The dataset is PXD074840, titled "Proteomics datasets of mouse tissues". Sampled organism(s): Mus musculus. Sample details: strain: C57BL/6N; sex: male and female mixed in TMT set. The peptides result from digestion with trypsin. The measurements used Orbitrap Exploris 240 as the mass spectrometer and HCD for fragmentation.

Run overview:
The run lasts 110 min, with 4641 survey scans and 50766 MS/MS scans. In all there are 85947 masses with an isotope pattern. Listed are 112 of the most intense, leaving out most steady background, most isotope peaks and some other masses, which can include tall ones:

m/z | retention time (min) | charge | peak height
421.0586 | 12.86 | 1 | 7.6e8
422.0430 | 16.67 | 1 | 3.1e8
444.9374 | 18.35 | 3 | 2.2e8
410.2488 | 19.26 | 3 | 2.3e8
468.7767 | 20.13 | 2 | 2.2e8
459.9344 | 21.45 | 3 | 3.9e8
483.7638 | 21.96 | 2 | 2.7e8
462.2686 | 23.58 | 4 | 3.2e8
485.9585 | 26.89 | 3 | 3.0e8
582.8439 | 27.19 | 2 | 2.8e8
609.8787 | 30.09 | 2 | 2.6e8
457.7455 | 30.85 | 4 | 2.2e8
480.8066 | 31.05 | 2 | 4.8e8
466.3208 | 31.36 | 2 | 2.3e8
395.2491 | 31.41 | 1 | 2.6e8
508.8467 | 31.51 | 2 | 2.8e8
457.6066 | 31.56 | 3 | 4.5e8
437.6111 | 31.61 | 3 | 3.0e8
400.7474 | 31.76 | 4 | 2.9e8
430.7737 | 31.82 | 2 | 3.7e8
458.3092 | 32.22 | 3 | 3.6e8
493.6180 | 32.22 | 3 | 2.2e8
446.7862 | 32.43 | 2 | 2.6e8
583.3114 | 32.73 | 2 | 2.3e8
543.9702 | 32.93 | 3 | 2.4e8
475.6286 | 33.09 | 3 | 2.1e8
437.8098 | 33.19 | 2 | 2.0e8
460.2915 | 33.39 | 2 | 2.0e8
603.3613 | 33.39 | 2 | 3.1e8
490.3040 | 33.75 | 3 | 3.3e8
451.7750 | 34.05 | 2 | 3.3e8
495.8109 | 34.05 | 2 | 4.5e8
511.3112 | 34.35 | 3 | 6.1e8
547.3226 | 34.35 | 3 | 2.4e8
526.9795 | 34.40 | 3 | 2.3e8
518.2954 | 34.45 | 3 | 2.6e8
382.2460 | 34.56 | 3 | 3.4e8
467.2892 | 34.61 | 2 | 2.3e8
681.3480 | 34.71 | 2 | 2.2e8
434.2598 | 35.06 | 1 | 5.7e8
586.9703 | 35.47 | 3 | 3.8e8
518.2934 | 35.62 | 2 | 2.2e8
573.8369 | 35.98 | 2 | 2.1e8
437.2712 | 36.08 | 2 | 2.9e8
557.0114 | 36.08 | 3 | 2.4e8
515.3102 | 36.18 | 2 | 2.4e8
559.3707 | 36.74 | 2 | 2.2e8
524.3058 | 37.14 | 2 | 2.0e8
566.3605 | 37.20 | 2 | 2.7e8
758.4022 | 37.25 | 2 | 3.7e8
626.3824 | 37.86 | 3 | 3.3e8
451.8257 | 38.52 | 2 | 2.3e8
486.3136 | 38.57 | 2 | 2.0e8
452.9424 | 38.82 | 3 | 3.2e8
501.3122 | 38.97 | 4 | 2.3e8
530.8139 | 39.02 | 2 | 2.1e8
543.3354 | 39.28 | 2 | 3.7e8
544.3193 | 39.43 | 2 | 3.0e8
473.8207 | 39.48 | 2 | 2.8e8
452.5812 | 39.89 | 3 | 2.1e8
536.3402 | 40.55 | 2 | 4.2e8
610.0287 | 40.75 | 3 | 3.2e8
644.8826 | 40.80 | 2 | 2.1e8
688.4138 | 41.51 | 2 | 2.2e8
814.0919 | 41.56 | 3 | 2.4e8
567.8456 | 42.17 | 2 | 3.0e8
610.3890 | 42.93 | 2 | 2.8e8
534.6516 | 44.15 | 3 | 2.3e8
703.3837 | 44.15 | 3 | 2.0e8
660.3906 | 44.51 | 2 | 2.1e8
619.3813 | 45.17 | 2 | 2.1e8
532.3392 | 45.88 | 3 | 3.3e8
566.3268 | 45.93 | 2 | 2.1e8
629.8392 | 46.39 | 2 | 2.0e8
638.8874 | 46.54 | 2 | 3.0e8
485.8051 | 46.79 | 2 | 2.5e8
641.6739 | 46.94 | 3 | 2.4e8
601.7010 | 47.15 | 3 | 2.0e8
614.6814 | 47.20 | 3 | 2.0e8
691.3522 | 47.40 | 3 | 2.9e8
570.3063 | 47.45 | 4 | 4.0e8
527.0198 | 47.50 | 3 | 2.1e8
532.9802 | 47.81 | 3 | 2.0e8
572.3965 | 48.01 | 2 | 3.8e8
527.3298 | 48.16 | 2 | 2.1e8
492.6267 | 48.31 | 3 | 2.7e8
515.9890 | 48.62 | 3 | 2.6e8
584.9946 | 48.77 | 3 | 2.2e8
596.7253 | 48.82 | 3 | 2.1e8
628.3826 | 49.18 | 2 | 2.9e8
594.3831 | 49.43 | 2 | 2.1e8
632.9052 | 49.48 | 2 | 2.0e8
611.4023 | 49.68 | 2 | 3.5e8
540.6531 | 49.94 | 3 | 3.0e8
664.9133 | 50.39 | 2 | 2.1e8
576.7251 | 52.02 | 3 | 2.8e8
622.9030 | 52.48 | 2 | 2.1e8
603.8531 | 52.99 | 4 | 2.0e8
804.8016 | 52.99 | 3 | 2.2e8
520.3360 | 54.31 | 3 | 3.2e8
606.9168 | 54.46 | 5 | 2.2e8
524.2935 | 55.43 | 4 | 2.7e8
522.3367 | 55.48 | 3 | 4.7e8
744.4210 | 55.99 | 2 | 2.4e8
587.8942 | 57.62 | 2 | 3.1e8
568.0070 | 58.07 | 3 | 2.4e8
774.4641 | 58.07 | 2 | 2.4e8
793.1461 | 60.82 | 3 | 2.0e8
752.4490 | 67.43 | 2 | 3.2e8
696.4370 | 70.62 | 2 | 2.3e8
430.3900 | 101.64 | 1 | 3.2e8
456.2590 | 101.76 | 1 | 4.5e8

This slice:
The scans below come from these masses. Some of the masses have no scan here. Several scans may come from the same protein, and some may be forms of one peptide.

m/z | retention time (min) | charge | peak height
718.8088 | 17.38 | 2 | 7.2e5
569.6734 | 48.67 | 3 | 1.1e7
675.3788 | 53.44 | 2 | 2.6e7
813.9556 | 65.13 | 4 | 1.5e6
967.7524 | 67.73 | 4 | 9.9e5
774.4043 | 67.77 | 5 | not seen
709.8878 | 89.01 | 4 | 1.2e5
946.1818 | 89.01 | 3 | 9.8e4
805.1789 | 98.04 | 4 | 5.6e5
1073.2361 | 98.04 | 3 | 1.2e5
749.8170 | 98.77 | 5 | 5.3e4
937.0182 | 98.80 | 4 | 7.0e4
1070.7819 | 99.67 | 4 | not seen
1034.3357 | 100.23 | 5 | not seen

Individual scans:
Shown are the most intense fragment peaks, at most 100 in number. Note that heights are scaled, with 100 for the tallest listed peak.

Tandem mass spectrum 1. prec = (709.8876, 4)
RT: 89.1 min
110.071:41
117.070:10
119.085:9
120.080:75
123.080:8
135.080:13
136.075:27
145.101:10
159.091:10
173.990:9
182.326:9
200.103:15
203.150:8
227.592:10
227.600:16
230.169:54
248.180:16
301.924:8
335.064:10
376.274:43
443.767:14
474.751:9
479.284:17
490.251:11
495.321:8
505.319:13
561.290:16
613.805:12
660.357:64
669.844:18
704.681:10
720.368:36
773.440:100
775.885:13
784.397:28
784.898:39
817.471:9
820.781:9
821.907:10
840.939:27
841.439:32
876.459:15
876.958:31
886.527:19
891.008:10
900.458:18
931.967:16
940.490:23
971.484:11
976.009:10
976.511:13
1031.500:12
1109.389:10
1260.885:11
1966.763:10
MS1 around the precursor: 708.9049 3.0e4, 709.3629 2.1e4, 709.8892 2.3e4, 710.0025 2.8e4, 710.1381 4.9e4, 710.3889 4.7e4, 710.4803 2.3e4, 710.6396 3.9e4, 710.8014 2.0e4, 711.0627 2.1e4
ID: (tmt)-EMAVLIAQALQTINYGRDDEK(tmt)
Assignment confidence: confident, 99%
Fragment assignments:
376.274 → y1
505.319 → y2
474.751 → y6++
669.844 → y9++
720.368 → y10++
784.397 → y11++
840.939 → y12++
876.459 → y13++
940.490 → y14++
976.009 → y15++
490.251 → b2
561.290 → b3
660.357 → b4
773.440 → b5
886.527 → b6
775.885 → y11-NH3++
931.967 → y14-NH3++
200.103 → int AQ
136.075 → immonium Y
230.169 → cleaved tag
784.898 → y11++ isotope
841.439 → y12++ isotope
876.958 → y13++ isotope
976.511 → y15++ isotope

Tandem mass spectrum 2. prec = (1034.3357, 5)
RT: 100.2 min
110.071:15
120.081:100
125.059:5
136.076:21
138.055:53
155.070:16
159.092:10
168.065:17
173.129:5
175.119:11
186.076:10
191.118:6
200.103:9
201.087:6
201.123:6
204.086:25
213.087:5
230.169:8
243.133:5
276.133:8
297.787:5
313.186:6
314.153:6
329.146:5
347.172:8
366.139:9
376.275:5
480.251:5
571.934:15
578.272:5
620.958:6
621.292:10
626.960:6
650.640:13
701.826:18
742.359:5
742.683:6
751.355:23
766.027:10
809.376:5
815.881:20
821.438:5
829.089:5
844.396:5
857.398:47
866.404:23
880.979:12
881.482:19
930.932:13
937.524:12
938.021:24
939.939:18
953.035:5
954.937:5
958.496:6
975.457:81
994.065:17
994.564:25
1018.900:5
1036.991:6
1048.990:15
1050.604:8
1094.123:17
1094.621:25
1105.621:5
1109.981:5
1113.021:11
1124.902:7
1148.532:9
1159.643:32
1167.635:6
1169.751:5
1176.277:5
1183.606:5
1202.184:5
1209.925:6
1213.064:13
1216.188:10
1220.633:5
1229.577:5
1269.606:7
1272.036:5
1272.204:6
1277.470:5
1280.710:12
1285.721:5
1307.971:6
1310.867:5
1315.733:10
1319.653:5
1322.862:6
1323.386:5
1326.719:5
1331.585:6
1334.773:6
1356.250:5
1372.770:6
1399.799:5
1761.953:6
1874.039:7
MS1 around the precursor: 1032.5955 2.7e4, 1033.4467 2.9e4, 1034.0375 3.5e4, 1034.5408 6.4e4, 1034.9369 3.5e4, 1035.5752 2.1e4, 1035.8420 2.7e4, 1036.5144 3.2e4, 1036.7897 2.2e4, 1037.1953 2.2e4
ID: (tmt)-PEEVHHGEEEVETFAFQAEIAQLMSLIINTFYSNK(tmt)EIFLR
Assignment confidence: confident, 99%
Fragment assignments:
175.119 → y1
880.979 → y12++
1874.039 → y13
937.524 → y13++
994.065 → y14++
1050.604 → y15++
1094.123 → y16++
1159.643 → y17++
1216.188 → y18++
1315.733 → y20++
821.438 → b5
958.496 → b6
701.826 → b10++
751.355 → b11++
815.881 → b12++
866.404 → b13++
939.939 → b14++
626.960 → b14+++
975.457 → b15++
650.640 → b15+++
1048.990 → b16++
1113.021 → b17++
1148.532 → b18++
766.027 → b18+++
1213.064 → b19++
1269.606 → b20++
857.398 → b13-H2O++
930.932 → b14-H2O++
173.129 → int SL-CO
200.103 → int QA
201.087 → int AE
201.123 → int SL
243.133 → int EI
276.133 → int FQ
313.186 → int IAQ
329.146 → int QAE
347.172 → int AFQ
110.071 → immonium H
120.081 → immonium F
136.076 → immonium Y
230.169 → cleaved tag
881.482 → y12++ isotope
938.021 → y13++ isotope
994.564 → y14++ isotope
1094.621 → y16++ isotope

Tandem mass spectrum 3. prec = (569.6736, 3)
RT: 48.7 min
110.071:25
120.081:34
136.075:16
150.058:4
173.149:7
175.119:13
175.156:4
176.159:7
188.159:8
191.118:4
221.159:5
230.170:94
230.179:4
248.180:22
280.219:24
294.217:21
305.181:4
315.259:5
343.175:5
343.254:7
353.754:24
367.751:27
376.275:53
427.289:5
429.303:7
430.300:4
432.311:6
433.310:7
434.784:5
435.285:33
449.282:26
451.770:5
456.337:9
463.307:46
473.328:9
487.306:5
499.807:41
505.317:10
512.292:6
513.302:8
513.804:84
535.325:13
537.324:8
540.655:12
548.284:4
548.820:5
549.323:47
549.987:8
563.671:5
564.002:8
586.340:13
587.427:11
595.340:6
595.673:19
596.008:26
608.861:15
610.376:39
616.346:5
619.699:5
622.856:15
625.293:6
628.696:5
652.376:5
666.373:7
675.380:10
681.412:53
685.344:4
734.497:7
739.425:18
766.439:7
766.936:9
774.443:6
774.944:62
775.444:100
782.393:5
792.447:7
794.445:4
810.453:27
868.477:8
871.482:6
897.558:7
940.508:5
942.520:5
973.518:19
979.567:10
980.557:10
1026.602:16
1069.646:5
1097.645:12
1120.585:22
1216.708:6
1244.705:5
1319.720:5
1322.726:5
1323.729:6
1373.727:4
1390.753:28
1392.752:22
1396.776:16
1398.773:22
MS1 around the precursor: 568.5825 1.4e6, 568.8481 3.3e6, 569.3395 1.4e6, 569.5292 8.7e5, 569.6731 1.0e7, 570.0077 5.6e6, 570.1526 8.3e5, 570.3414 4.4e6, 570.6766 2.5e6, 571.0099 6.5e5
ID: (tmt)-K(tmt)FYEAFSK(tmt)
Assignment confidence: confident, 99%
Fragment assignments:
376.275 → y1
463.307 → y2
610.376 → y3
681.412 → y4
810.453 → y5
973.518 → y6
1120.585 → y7
587.427 → b1
294.217 → b1++
734.497 → b2
367.751 → b2++
897.558 → b3
449.282 → b3++
1026.602 → b4
513.804 → b4++
1097.645 → b5
549.323 → b5++
1244.705 → b6
622.856 → b6++
666.373 → b7++
792.447 → y5-H2O
1069.646 → a5
1216.708 → a6
563.671 → parent-H2O+++
564.002 → parent-NH3+++
120.081 → immonium F
136.075 → immonium Y
230.170 → cleaved tag

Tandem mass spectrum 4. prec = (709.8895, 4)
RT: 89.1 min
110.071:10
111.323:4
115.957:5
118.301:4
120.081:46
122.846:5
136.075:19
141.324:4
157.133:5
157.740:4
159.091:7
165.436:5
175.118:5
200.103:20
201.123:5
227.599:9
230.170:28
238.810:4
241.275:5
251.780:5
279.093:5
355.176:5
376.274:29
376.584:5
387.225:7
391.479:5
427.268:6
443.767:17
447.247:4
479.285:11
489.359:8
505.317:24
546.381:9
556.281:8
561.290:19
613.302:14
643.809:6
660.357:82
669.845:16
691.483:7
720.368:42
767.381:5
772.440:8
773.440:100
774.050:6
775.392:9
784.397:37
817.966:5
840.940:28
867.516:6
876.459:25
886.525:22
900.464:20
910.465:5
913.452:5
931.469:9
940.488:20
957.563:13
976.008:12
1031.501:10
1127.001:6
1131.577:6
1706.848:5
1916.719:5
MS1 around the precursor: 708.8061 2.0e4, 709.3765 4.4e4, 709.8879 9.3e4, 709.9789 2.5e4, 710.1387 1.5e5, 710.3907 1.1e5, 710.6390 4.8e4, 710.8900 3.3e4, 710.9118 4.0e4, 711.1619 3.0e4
Same precursor as scan 1 and at about the same time. Shared peaks include that scan's y2, y9++, y10++, y11++, y12++, y13++, y14++ and y15++.
ID: (tmt)-EMAVLIAQALQTINYGRDDEK(tmt)
Assignment confidence: confident, 99%
Fragment assignments:
376.274 → y1
505.317 → y2
556.281 → y7++
613.302 → y8++
669.845 → y9++
720.368 → y10++
784.397 → y11++
840.940 → y12++
876.459 → y13++
940.488 → y14++
976.008 → y15++
561.290 → b3
660.357 → b4
773.440 → b5
886.525 → b6
957.563 → b7
931.469 → y6-NH3
775.392 → y11-H2O++
200.103 → int AQ
136.075 → immonium Y
230.170 → cleaved tag

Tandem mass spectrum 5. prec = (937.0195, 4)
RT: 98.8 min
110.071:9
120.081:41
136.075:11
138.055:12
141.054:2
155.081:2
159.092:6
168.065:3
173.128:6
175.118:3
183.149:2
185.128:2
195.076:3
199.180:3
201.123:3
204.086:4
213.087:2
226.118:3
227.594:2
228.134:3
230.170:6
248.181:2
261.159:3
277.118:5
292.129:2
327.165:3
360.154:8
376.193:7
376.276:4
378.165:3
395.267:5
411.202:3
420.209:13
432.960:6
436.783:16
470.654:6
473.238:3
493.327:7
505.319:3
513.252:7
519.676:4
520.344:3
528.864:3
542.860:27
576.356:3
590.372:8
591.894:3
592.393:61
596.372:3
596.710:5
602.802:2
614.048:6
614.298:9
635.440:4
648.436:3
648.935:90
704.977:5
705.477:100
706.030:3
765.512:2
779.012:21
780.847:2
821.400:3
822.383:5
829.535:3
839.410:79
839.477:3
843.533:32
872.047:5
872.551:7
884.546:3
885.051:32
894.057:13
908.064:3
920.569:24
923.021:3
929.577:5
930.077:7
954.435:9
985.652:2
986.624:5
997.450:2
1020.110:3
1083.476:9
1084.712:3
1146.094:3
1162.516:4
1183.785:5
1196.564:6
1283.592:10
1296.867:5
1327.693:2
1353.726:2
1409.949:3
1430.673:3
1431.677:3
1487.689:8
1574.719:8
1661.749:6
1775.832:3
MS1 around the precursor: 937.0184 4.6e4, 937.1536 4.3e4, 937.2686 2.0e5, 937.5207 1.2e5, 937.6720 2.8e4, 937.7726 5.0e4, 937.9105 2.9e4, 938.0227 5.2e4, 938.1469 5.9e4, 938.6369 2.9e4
ID: (tmt)-AVK(tmt)DLVVLLFETALLSSGFSLEDPQTHSNR
Assignment confidence: confident, 99%
Fragment assignments:
175.118 → y1
376.193 → y3
513.252 → y4
614.298 → y5
839.410 → y7
420.209 → y7++
954.435 → y8
1083.476 → y9
1196.564 → y10
1283.592 → y11
1430.673 → y12
1487.689 → y13
1574.719 → y14
1661.749 → y15
872.551 → b4
436.783 → b4++
985.652 → b5
493.327 → b5++
1084.712 → b6
542.860 → b6++
1183.785 → b7
592.393 → b7++
1296.867 → b8
648.935 → b8++
1409.949 → b9
705.477 → b9++
779.012 → b10++
843.533 → b11++
894.057 → b12++
929.577 → b13++
821.400 → y7-H2O
822.383 → y7-NH3
411.202 → y7-H2O++
885.051 → b12-H2O++
920.569 → b13-H2O++
173.128 → int LS-CO
185.128 → int AL
201.123 → int LS
213.087 → int DP
226.118 → int PQ
261.159 → int LF
277.118 → int FE
292.129 → int SGF
327.165 → int PQT
360.154 → int FET-H2O
378.165 → int FET
110.071 → immonium H
120.081 → immonium F
230.170 → cleaved tag
930.077 → b13++ isotope
1431.677 → y12 isotope

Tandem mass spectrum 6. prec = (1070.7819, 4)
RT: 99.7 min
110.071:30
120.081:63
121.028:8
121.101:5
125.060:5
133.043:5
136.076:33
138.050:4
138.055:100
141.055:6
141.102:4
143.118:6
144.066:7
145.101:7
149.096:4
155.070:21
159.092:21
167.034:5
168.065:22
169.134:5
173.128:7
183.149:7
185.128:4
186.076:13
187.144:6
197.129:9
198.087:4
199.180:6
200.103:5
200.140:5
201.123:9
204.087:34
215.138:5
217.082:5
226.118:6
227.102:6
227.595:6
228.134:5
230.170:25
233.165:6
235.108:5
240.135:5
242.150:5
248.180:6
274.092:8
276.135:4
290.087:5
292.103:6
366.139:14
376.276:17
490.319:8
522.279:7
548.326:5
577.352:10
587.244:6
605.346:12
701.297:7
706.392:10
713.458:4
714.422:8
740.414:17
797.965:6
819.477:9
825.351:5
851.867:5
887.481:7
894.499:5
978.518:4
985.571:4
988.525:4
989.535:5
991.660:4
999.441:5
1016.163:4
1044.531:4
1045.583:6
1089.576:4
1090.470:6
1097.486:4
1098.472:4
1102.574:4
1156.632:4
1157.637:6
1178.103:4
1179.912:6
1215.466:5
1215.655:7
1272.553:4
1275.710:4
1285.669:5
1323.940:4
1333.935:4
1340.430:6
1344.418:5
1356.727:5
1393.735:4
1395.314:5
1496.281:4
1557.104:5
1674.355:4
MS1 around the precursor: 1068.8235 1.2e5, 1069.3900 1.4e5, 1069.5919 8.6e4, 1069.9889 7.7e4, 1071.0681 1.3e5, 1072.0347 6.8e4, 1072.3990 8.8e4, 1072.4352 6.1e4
ID: PEEVHHGEEEVETFAFQAEIAQLMSLIINTFYSNK(tmt)
Assignment confidence: fairly confident, 90%
Fragment assignments:
376.276 → y1
490.319 → y2
577.352 → y3
740.414 → y4
887.481 → y5
988.525 → y6
1102.574 → y7
1215.655 → y8
227.102 → b2
587.244 → b10++
1272.553 → b11
701.297 → b12++
825.351 → b14++
1098.472 → b19++
1496.281 → y24-NH3++
1674.355 → y27-H2O++
851.867 → b15-H2O++
110.071 → immonium H
120.081 → immonium F
136.076 → immonium Y
230.170 → cleaved tag
989.535 → y6 isotope

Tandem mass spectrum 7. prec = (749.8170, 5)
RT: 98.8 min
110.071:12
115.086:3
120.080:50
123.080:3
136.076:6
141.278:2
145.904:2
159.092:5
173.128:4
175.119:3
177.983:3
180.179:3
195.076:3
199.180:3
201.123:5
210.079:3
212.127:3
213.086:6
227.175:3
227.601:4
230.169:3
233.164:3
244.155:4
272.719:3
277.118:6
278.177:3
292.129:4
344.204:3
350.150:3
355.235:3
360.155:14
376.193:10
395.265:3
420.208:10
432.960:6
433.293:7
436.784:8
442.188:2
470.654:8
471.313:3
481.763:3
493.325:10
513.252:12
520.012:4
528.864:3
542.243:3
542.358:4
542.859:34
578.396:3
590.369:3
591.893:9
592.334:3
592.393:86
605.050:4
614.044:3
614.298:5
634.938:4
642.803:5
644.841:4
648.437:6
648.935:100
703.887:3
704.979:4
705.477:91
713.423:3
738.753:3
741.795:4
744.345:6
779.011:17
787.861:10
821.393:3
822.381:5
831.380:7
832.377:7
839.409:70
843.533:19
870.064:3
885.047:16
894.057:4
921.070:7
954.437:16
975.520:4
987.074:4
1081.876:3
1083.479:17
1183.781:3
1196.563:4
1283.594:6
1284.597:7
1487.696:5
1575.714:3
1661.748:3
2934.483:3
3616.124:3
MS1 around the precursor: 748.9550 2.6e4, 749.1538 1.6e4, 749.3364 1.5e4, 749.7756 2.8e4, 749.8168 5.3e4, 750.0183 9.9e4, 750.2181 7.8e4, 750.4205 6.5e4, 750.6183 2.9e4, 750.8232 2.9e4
Same neutral mass as scan 5, in a different charge state and at about the same time. Recurring here: scan 5's y7, y7++, y8, y9, y10, y11, y13 and y15.
ID: (tmt)-AVK(tmt)DLVVLLFETALLSSGFSLEDPQTHSNR
Assignment confidence: confident, 99%
Fragment assignments:
175.119 → y1
376.193 → y3
513.252 → y4
614.298 → y5
839.409 → y7
420.208 → y7++
954.437 → y8
1083.479 → y9
542.243 → y9++
1196.563 → y10
1283.594 → y11
1487.696 → y13
744.345 → y13++
787.861 → y14++
1661.748 → y15
831.380 → y15++
436.784 → b4++
493.325 → b5++
542.859 → b6++
1183.781 → b7
592.393 → b7++
648.935 → b8++
705.477 → b9++
779.011 → b10++
843.533 → b11++
894.057 → b12++
821.393 → y7-H2O
822.381 → y7-NH3
885.047 → b12-H2O++
173.128 → int LS-CO
199.180 → int LL-CO
201.123 → int LS
213.086 → int DP
227.175 → int LL
277.118 → int FE
292.129 → int SGF
110.071 → immonium H
120.080 → immonium F
230.169 → cleaved tag
1284.597 → y11 isotope

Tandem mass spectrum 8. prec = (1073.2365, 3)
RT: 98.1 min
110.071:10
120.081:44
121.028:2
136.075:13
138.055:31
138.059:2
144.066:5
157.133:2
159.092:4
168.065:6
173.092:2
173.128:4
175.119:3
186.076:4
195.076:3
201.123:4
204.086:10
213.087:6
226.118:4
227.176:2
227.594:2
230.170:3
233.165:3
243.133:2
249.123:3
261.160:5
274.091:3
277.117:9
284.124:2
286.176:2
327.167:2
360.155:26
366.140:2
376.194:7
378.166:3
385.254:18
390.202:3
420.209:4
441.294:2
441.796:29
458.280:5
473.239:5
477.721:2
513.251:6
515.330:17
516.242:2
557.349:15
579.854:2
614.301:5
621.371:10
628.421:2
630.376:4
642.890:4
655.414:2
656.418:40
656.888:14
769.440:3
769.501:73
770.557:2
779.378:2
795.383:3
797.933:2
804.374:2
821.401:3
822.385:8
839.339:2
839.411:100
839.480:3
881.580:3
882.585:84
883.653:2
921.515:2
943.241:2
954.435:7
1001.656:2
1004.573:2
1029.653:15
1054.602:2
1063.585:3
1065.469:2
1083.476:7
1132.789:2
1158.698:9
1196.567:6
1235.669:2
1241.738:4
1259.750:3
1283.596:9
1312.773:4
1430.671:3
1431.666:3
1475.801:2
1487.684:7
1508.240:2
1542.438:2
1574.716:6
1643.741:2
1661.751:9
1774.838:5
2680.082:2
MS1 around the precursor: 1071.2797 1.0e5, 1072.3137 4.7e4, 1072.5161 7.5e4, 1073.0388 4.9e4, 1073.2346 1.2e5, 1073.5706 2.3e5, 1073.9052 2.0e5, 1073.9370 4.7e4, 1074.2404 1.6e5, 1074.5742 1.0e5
Compared with scan 7, this peptide measures about 527.36 Da lighter. Shared peaks include that scan's y7, y7++, y8, y9, y10, y11, y13 and y15. Shifted by that mass: scan 7's b7 to 656.418 (b4 here).
ID: (tmt)-DLVVLLFETALLSSGFSLEDPQTHSNR
Assignment confidence: confident, 99%
Fragment assignments:
175.119 → y1
376.194 → y3
513.251 → y4
614.301 → y5
839.411 → y7
420.209 → y7++
954.435 → y8
477.721 → y8++
1083.476 → y9
1196.567 → y10
1283.596 → y11
1430.671 → y12
1487.684 → y13
1574.716 → y14
1661.751 → y15
1774.838 → y16
458.280 → b2
557.349 → b3
656.418 → b4
769.501 → b5
882.585 → b6
1029.653 → b7
1158.698 → b8
1259.750 → b9
821.401 → y7-H2O
822.385 → y7-NH3
1065.469 → y9-H2O
1643.741 → y15-H2O
1241.738 → b9-H2O
1312.773 → b10-H2O
628.421 → a4
1001.656 → a7
173.092 → int TA
173.128 → int LS-CO
201.123 → int LS
213.087 → int DP
226.118 → int PQ
227.176 → int LL
233.165 → int LF-CO
243.133 → int LE
249.123 → int FE-CO
261.160 → int LF
277.117 → int FE
286.176 → int TAL
327.167 → int PQT
360.155 → int FET-H2O
378.166 → int FET
390.202 → int LFE
110.071 → immonium H
120.081 → immonium F
230.170 → cleaved tag
1431.666 → y12 isotope

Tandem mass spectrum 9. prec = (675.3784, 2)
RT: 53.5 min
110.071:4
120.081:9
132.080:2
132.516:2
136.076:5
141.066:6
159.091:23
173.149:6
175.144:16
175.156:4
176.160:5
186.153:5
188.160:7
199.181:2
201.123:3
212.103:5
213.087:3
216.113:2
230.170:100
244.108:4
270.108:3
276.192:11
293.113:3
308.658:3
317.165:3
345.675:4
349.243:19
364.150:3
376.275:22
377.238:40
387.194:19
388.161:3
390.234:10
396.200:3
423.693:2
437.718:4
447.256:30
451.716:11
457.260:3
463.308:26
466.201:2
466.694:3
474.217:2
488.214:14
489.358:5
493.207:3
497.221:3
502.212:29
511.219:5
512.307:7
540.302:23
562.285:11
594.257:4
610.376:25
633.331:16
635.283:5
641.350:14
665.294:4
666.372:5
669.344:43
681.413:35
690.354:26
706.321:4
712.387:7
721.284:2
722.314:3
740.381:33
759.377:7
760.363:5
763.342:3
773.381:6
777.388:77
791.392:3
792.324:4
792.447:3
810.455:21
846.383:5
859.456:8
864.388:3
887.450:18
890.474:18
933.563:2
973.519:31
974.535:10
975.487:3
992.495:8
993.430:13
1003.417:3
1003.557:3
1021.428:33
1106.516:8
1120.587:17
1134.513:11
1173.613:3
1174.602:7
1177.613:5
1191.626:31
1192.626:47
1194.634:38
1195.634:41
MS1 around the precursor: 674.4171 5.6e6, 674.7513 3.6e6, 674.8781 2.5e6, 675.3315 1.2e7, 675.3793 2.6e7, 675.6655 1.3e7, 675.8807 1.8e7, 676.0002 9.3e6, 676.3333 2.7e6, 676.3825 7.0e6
Against scan 3, this peptide measures about 357.26 Da lighter. The peaks in common include that scan's y1, y2, y3, y4, y5 and y6. Moved by the same mass: that scan's b2 to 377.238 (b1 here), b3 to 540.302 (b2 here), b4 to 669.344 (b3 here), b5 to 740.381 (b4 here), b6 to 887.450 (b5 here).
ID: (tmt)-FYEAFSK(tmt)
Assignment confidence: confident, 99%
Fragment assignments:
376.275 → y1
463.308 → y2
610.376 → y3
681.413 → y4
810.455 → y5
973.519 → y6
377.238 → b1
540.302 → b2
669.344 → b3
740.381 → b4
887.450 → b5
792.447 → y5-H2O
349.243 → a1
512.307 → a2
641.350 → a3
712.387 → a4
859.456 → a5
666.372 → parent-H2O++
364.150 → int YEA
511.219 → int YEAF
120.081 → immonium F
136.076 → immonium Y
230.170 → cleaved tag

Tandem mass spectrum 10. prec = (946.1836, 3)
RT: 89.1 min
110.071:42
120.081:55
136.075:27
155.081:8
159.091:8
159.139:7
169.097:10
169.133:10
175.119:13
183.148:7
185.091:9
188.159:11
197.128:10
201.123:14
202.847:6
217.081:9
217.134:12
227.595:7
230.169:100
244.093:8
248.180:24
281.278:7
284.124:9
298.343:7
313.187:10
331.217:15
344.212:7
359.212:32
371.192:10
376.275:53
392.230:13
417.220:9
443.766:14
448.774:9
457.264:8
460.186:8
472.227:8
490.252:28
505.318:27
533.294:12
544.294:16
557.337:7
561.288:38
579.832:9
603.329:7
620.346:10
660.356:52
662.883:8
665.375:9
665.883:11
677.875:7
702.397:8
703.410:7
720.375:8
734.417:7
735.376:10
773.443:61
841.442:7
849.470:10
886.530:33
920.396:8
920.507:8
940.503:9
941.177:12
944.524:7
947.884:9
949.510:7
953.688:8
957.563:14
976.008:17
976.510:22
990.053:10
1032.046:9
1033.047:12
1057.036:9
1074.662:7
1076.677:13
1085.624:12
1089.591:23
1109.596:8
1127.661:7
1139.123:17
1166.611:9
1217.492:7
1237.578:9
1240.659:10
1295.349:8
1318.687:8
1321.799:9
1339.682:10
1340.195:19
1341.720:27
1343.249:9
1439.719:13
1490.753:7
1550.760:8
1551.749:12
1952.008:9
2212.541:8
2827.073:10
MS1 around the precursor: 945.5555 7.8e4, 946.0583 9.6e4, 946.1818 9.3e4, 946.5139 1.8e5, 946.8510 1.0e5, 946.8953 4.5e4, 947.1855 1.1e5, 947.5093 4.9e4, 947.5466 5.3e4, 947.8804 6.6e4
The same neutral mass as scan 4, in a different charge state and at about the same time. Recurring here: that scan's b4, b5, b6, b7, y1, y2, y10++ and y15++.
ID: (tmt)-EMAVLIAQALQTINYGRDDEK(tmt)
Assignment confidence: confident, 99%
Fragment assignments:
376.275 → y1
505.318 → y2
620.346 → y3
735.376 → y4
1439.719 → y10
720.375 → y10++
976.008 → y15++
359.212 → b1
490.252 → b2
561.288 → b3
660.356 → b4
773.443 → b5
886.530 → b6
957.563 → b7
1085.624 → b8
1166.611 → b19++
1550.760 → y11-NH3
331.217 → a1
533.294 → a3
313.187 → int IAQ
136.075 → immonium Y
230.169 → cleaved tag
976.510 → y15++ isotope

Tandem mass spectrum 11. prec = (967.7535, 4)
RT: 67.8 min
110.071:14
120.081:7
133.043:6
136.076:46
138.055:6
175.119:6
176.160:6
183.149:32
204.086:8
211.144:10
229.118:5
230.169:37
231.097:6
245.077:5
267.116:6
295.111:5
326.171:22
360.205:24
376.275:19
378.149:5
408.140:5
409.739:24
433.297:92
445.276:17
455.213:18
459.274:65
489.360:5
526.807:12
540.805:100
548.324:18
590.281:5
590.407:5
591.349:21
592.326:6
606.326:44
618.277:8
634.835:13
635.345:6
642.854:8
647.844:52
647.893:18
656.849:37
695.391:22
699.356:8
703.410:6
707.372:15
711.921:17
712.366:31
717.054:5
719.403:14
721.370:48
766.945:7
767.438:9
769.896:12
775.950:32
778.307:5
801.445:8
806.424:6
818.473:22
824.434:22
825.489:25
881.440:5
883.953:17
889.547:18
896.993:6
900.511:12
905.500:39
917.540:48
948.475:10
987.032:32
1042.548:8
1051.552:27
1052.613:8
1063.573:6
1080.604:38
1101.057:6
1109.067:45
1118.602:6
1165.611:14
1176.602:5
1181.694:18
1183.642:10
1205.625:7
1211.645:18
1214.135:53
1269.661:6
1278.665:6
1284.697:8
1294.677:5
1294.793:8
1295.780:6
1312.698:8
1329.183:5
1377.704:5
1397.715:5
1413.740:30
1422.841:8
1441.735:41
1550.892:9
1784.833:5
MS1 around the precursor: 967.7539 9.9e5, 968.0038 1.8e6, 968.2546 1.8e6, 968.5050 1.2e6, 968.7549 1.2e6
ID: (tmt)-RGFEVVYMTEPIDEYC(cam)VQQLK(tmt)EFDGK(tmt)
Assignment confidence: confident, 99%
Fragment assignments:
376.275 → y1
433.297 → y2
548.324 → y3
695.391 → y4
824.434 → y5
1181.694 → y6
591.349 → y6++
647.893 → y7++
1422.841 → y8
711.921 → y8++
1550.892 → y9
775.950 → y9++
825.489 → y10++
905.500 → y11++
987.032 → y12++
1051.552 → y13++
1109.067 → y14++
1165.611 → y15++
1214.135 → y16++
1278.665 → y17++
1329.183 → y18++
719.403 → b4
360.205 → b4++
818.473 → b5
409.739 → b5++
917.540 → b6
459.274 → b6++
1080.604 → b7
540.805 → b7++
1211.645 → b8
606.326 → b8++
1312.698 → b9
656.849 → b9++
1441.735 → b10
721.370 → b10++
769.896 → b11++
883.953 → b13++
948.475 → b14++
806.424 → y5-H2O
703.410 → y8-NH3++
766.945 → y9-H2O++
767.438 → y9-NH3++
896.993 → y11-NH3++
1042.548 → y13-H2O++
1205.625 → y16-NH3++
1269.661 → y17-H2O++
801.445 → b5-NH3
900.511 → b6-NH3
1063.573 → b7-NH3
1294.677 → b9-H2O
647.844 → b9-H2O++
712.366 → b10-H2O++
889.547 → a6
1052.613 → a7
1183.642 → a8
1284.697 → a9
1413.740 → a10
183.149 → int PI-CO
211.144 → int PI
229.118 → int EV
231.097 → int TE
245.077 → int DE
267.116 → int YM-CO
295.111 → int YM
326.171 → int PID
408.140 → int DEY
455.213 → int EPID
618.277 → int PIDEY
778.307 → int PIDEYC(cam)
120.081 → immonium F
133.043 → immonium C(cam)
136.076 → immonium Y
230.169 → cleaved tag

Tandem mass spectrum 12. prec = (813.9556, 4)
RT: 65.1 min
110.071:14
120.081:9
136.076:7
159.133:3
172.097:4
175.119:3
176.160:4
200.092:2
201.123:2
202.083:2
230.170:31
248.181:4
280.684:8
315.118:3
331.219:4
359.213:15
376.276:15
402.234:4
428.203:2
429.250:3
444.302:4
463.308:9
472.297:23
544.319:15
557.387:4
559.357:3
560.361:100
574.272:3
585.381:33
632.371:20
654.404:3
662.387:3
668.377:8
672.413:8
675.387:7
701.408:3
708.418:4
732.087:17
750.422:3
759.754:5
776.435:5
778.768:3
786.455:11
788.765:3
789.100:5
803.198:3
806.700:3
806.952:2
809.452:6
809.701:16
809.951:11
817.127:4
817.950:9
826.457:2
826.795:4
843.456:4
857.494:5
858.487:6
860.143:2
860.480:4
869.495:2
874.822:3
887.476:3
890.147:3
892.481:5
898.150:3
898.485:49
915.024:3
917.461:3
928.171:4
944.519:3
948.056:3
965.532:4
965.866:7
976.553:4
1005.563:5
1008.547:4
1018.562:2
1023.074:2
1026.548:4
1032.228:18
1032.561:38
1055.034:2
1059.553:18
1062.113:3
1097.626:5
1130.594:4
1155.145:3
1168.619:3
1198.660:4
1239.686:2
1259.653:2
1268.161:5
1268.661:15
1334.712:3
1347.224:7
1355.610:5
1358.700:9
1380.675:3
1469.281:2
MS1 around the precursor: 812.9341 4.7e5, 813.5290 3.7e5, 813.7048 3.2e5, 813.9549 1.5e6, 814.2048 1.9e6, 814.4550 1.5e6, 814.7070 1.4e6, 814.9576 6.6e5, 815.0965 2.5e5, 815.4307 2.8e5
ID: (tmt)-ELISNASDALDK(tmt)IRYESLTDPSK(tmt)
Assignment confidence: confident, 99%
Fragment assignments:
376.276 → y1
463.308 → y2
560.361 → y3
280.684 → y3++
675.387 → y4
776.435 → y5
976.553 → y7
1268.661 → y9
948.056 → y12++
632.371 → y12+++
1005.563 → y13++
1062.113 → y14++
1097.626 → y15++
732.087 → y15+++
1155.145 → y16++
1198.660 → y17++
1334.712 → y20++
890.147 → y20+++
965.532 → y22+++
359.213 → b1
472.297 → b2
585.381 → b3
672.413 → b4
786.455 → b5
857.494 → b6
944.519 → b7
1059.553 → b8
1130.594 → b9
1358.700 → b11
858.487 → b12++
915.024 → b13++
662.387 → b14+++
759.754 → b16+++
788.765 → b17+++
826.457 → b18+++
860.143 → b19+++
1347.224 → b20++
898.485 → b20+++
654.404 → b4-H2O
331.219 → a1
444.302 → a2
557.387 → a3
809.452 → parent-H2O++++
809.701 → parent-NH3++++
201.123 → int IS
202.083 → int SN
136.076 → immonium Y
230.170 → cleaved tag
789.100 → b17+++ isotope
809.951 → parent-NH3++++ isotope
826.795 → b18+++ isotope
860.480 → b19+++ isotope
965.866 → y22+++ isotope

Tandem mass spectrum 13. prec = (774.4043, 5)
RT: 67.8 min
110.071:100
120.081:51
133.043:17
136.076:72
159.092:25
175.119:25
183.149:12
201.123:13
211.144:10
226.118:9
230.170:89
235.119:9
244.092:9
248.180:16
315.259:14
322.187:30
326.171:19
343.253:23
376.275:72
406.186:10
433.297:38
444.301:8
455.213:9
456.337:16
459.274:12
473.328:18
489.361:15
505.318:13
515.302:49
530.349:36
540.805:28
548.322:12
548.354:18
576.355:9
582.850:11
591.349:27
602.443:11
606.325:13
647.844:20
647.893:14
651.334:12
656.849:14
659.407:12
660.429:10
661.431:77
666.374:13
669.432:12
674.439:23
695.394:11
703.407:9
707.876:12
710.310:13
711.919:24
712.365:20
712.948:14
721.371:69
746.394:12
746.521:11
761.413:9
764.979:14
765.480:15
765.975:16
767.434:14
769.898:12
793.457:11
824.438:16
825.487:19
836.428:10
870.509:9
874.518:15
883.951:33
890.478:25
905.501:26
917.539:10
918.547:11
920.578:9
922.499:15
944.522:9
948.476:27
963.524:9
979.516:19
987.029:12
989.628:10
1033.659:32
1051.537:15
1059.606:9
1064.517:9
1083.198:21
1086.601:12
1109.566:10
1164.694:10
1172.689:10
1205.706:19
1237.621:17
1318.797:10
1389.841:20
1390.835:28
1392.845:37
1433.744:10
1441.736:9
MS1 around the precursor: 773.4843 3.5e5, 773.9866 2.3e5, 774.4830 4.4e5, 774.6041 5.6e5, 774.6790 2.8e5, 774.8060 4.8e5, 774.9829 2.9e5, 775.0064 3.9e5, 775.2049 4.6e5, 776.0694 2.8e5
Same neutral mass as scan 11, at another charge and at about the same time. Shared peaks include scan 11's y4, y5, y6++, y7++, y8++, y10++, y11++ and y12++.
ID: (tmt)-RGFEVVYMTEPIDEYC(cam)VQQLK(tmt)EFDGK(tmt)
Assignment confidence: confident, 99%
Fragment assignments:
376.275 → y1
433.297 → y2
548.322 → y3
695.394 → y4
824.438 → y5
591.349 → y6++
647.893 → y7++
711.919 → y8++
825.487 → y10++
905.501 → y11++
987.029 → y12++
917.539 → b6
459.274 → b6++
540.805 → b7++
606.325 → b8++
656.849 → b9++
1441.736 → b10
721.371 → b10++
769.898 → b11++
883.951 → b13++
948.476 → b14++
703.407 → y8-NH3++
767.434 → y9-NH3++
647.844 → b9-H2O++
712.365 → b10-H2O++
326.171 → int PID
455.213 → int EPID
120.081 → immonium F
133.043 → immonium C(cam)
136.076 → immonium Y
230.170 → cleaved tag
918.547 → b6 isotope
Likely interfering peptide: (tmt)-DAVLLVFANK(tmt), charge 2, m/z 774.48; its peaks: b3 515.302, y6 920.578, y7 1033.659, b9 1172.689

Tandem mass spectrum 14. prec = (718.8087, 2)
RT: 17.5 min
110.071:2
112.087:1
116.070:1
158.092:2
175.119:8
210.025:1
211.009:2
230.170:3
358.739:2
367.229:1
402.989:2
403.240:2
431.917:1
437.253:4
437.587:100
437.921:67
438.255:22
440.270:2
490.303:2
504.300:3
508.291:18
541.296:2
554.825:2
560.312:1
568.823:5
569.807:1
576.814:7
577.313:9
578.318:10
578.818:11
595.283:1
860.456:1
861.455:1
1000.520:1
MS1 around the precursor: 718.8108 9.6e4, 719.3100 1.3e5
ID: not identified

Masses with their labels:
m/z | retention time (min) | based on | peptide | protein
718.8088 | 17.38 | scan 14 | unknown | -
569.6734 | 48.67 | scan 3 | (tmt)-K(tmt)FYEAFSK(tmt) | Hsp90ab1
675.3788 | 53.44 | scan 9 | (tmt)-FYEAFSK(tmt) | Hsp90ab1
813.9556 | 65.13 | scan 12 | (tmt)-ELISNASDALDK(tmt)IRYESLTDPSK(tmt) | Hsp90ab1
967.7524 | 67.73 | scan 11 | (tmt)-RGFEVVYMTEPIDEYC(cam)VQQLK(tmt)EFDGK(tmt) | Hsp90ab1
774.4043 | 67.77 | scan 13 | (tmt)-RGFEVVYMTEPIDEYC(cam)VQQLK(tmt)EFDGK(tmt) | Hsp90ab1
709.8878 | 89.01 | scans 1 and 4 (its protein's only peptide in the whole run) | (tmt)-EMAVLIAQALQTINYGRDDEK(tmt) | Impa2 (rests on one peptide)
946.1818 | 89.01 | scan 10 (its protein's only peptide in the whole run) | (tmt)-EMAVLIAQALQTINYGRDDEK(tmt) | Impa2 (rests on one peptide)
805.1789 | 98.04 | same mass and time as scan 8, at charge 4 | (tmt)-DLVVLLFETALLSSGFSLEDPQTHSNR | Hsp90ab1
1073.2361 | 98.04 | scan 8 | (tmt)-DLVVLLFETALLSSGFSLEDPQTHSNR | Hsp90ab1
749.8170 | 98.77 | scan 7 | (tmt)-AVK(tmt)DLVVLLFETALLSSGFSLEDPQTHSNR | Hsp90ab1
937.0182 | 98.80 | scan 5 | (tmt)-AVK(tmt)DLVVLLFETALLSSGFSLEDPQTHSNR | Hsp90ab1
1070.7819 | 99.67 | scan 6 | PEEVHHGEEEVETFAFQAEIAQLMSLIINTFYSNK(tmt) | Hsp90ab1
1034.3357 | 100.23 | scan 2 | (tmt)-PEEVHHGEEEVETFAFQAEIAQLMSLIINTFYSNK(tmt)EIFLR | Hsp90ab1

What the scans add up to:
- Scans 2, 3, 5, 6, 7, 8, 9, 11, 12 and 13: 8 peptides of Heat shock protein HSP 90-beta (Hsp90ab1, P11499). These scans cover residues 2-64, 428-435, 506-531 and 650-679 of its 724 residues.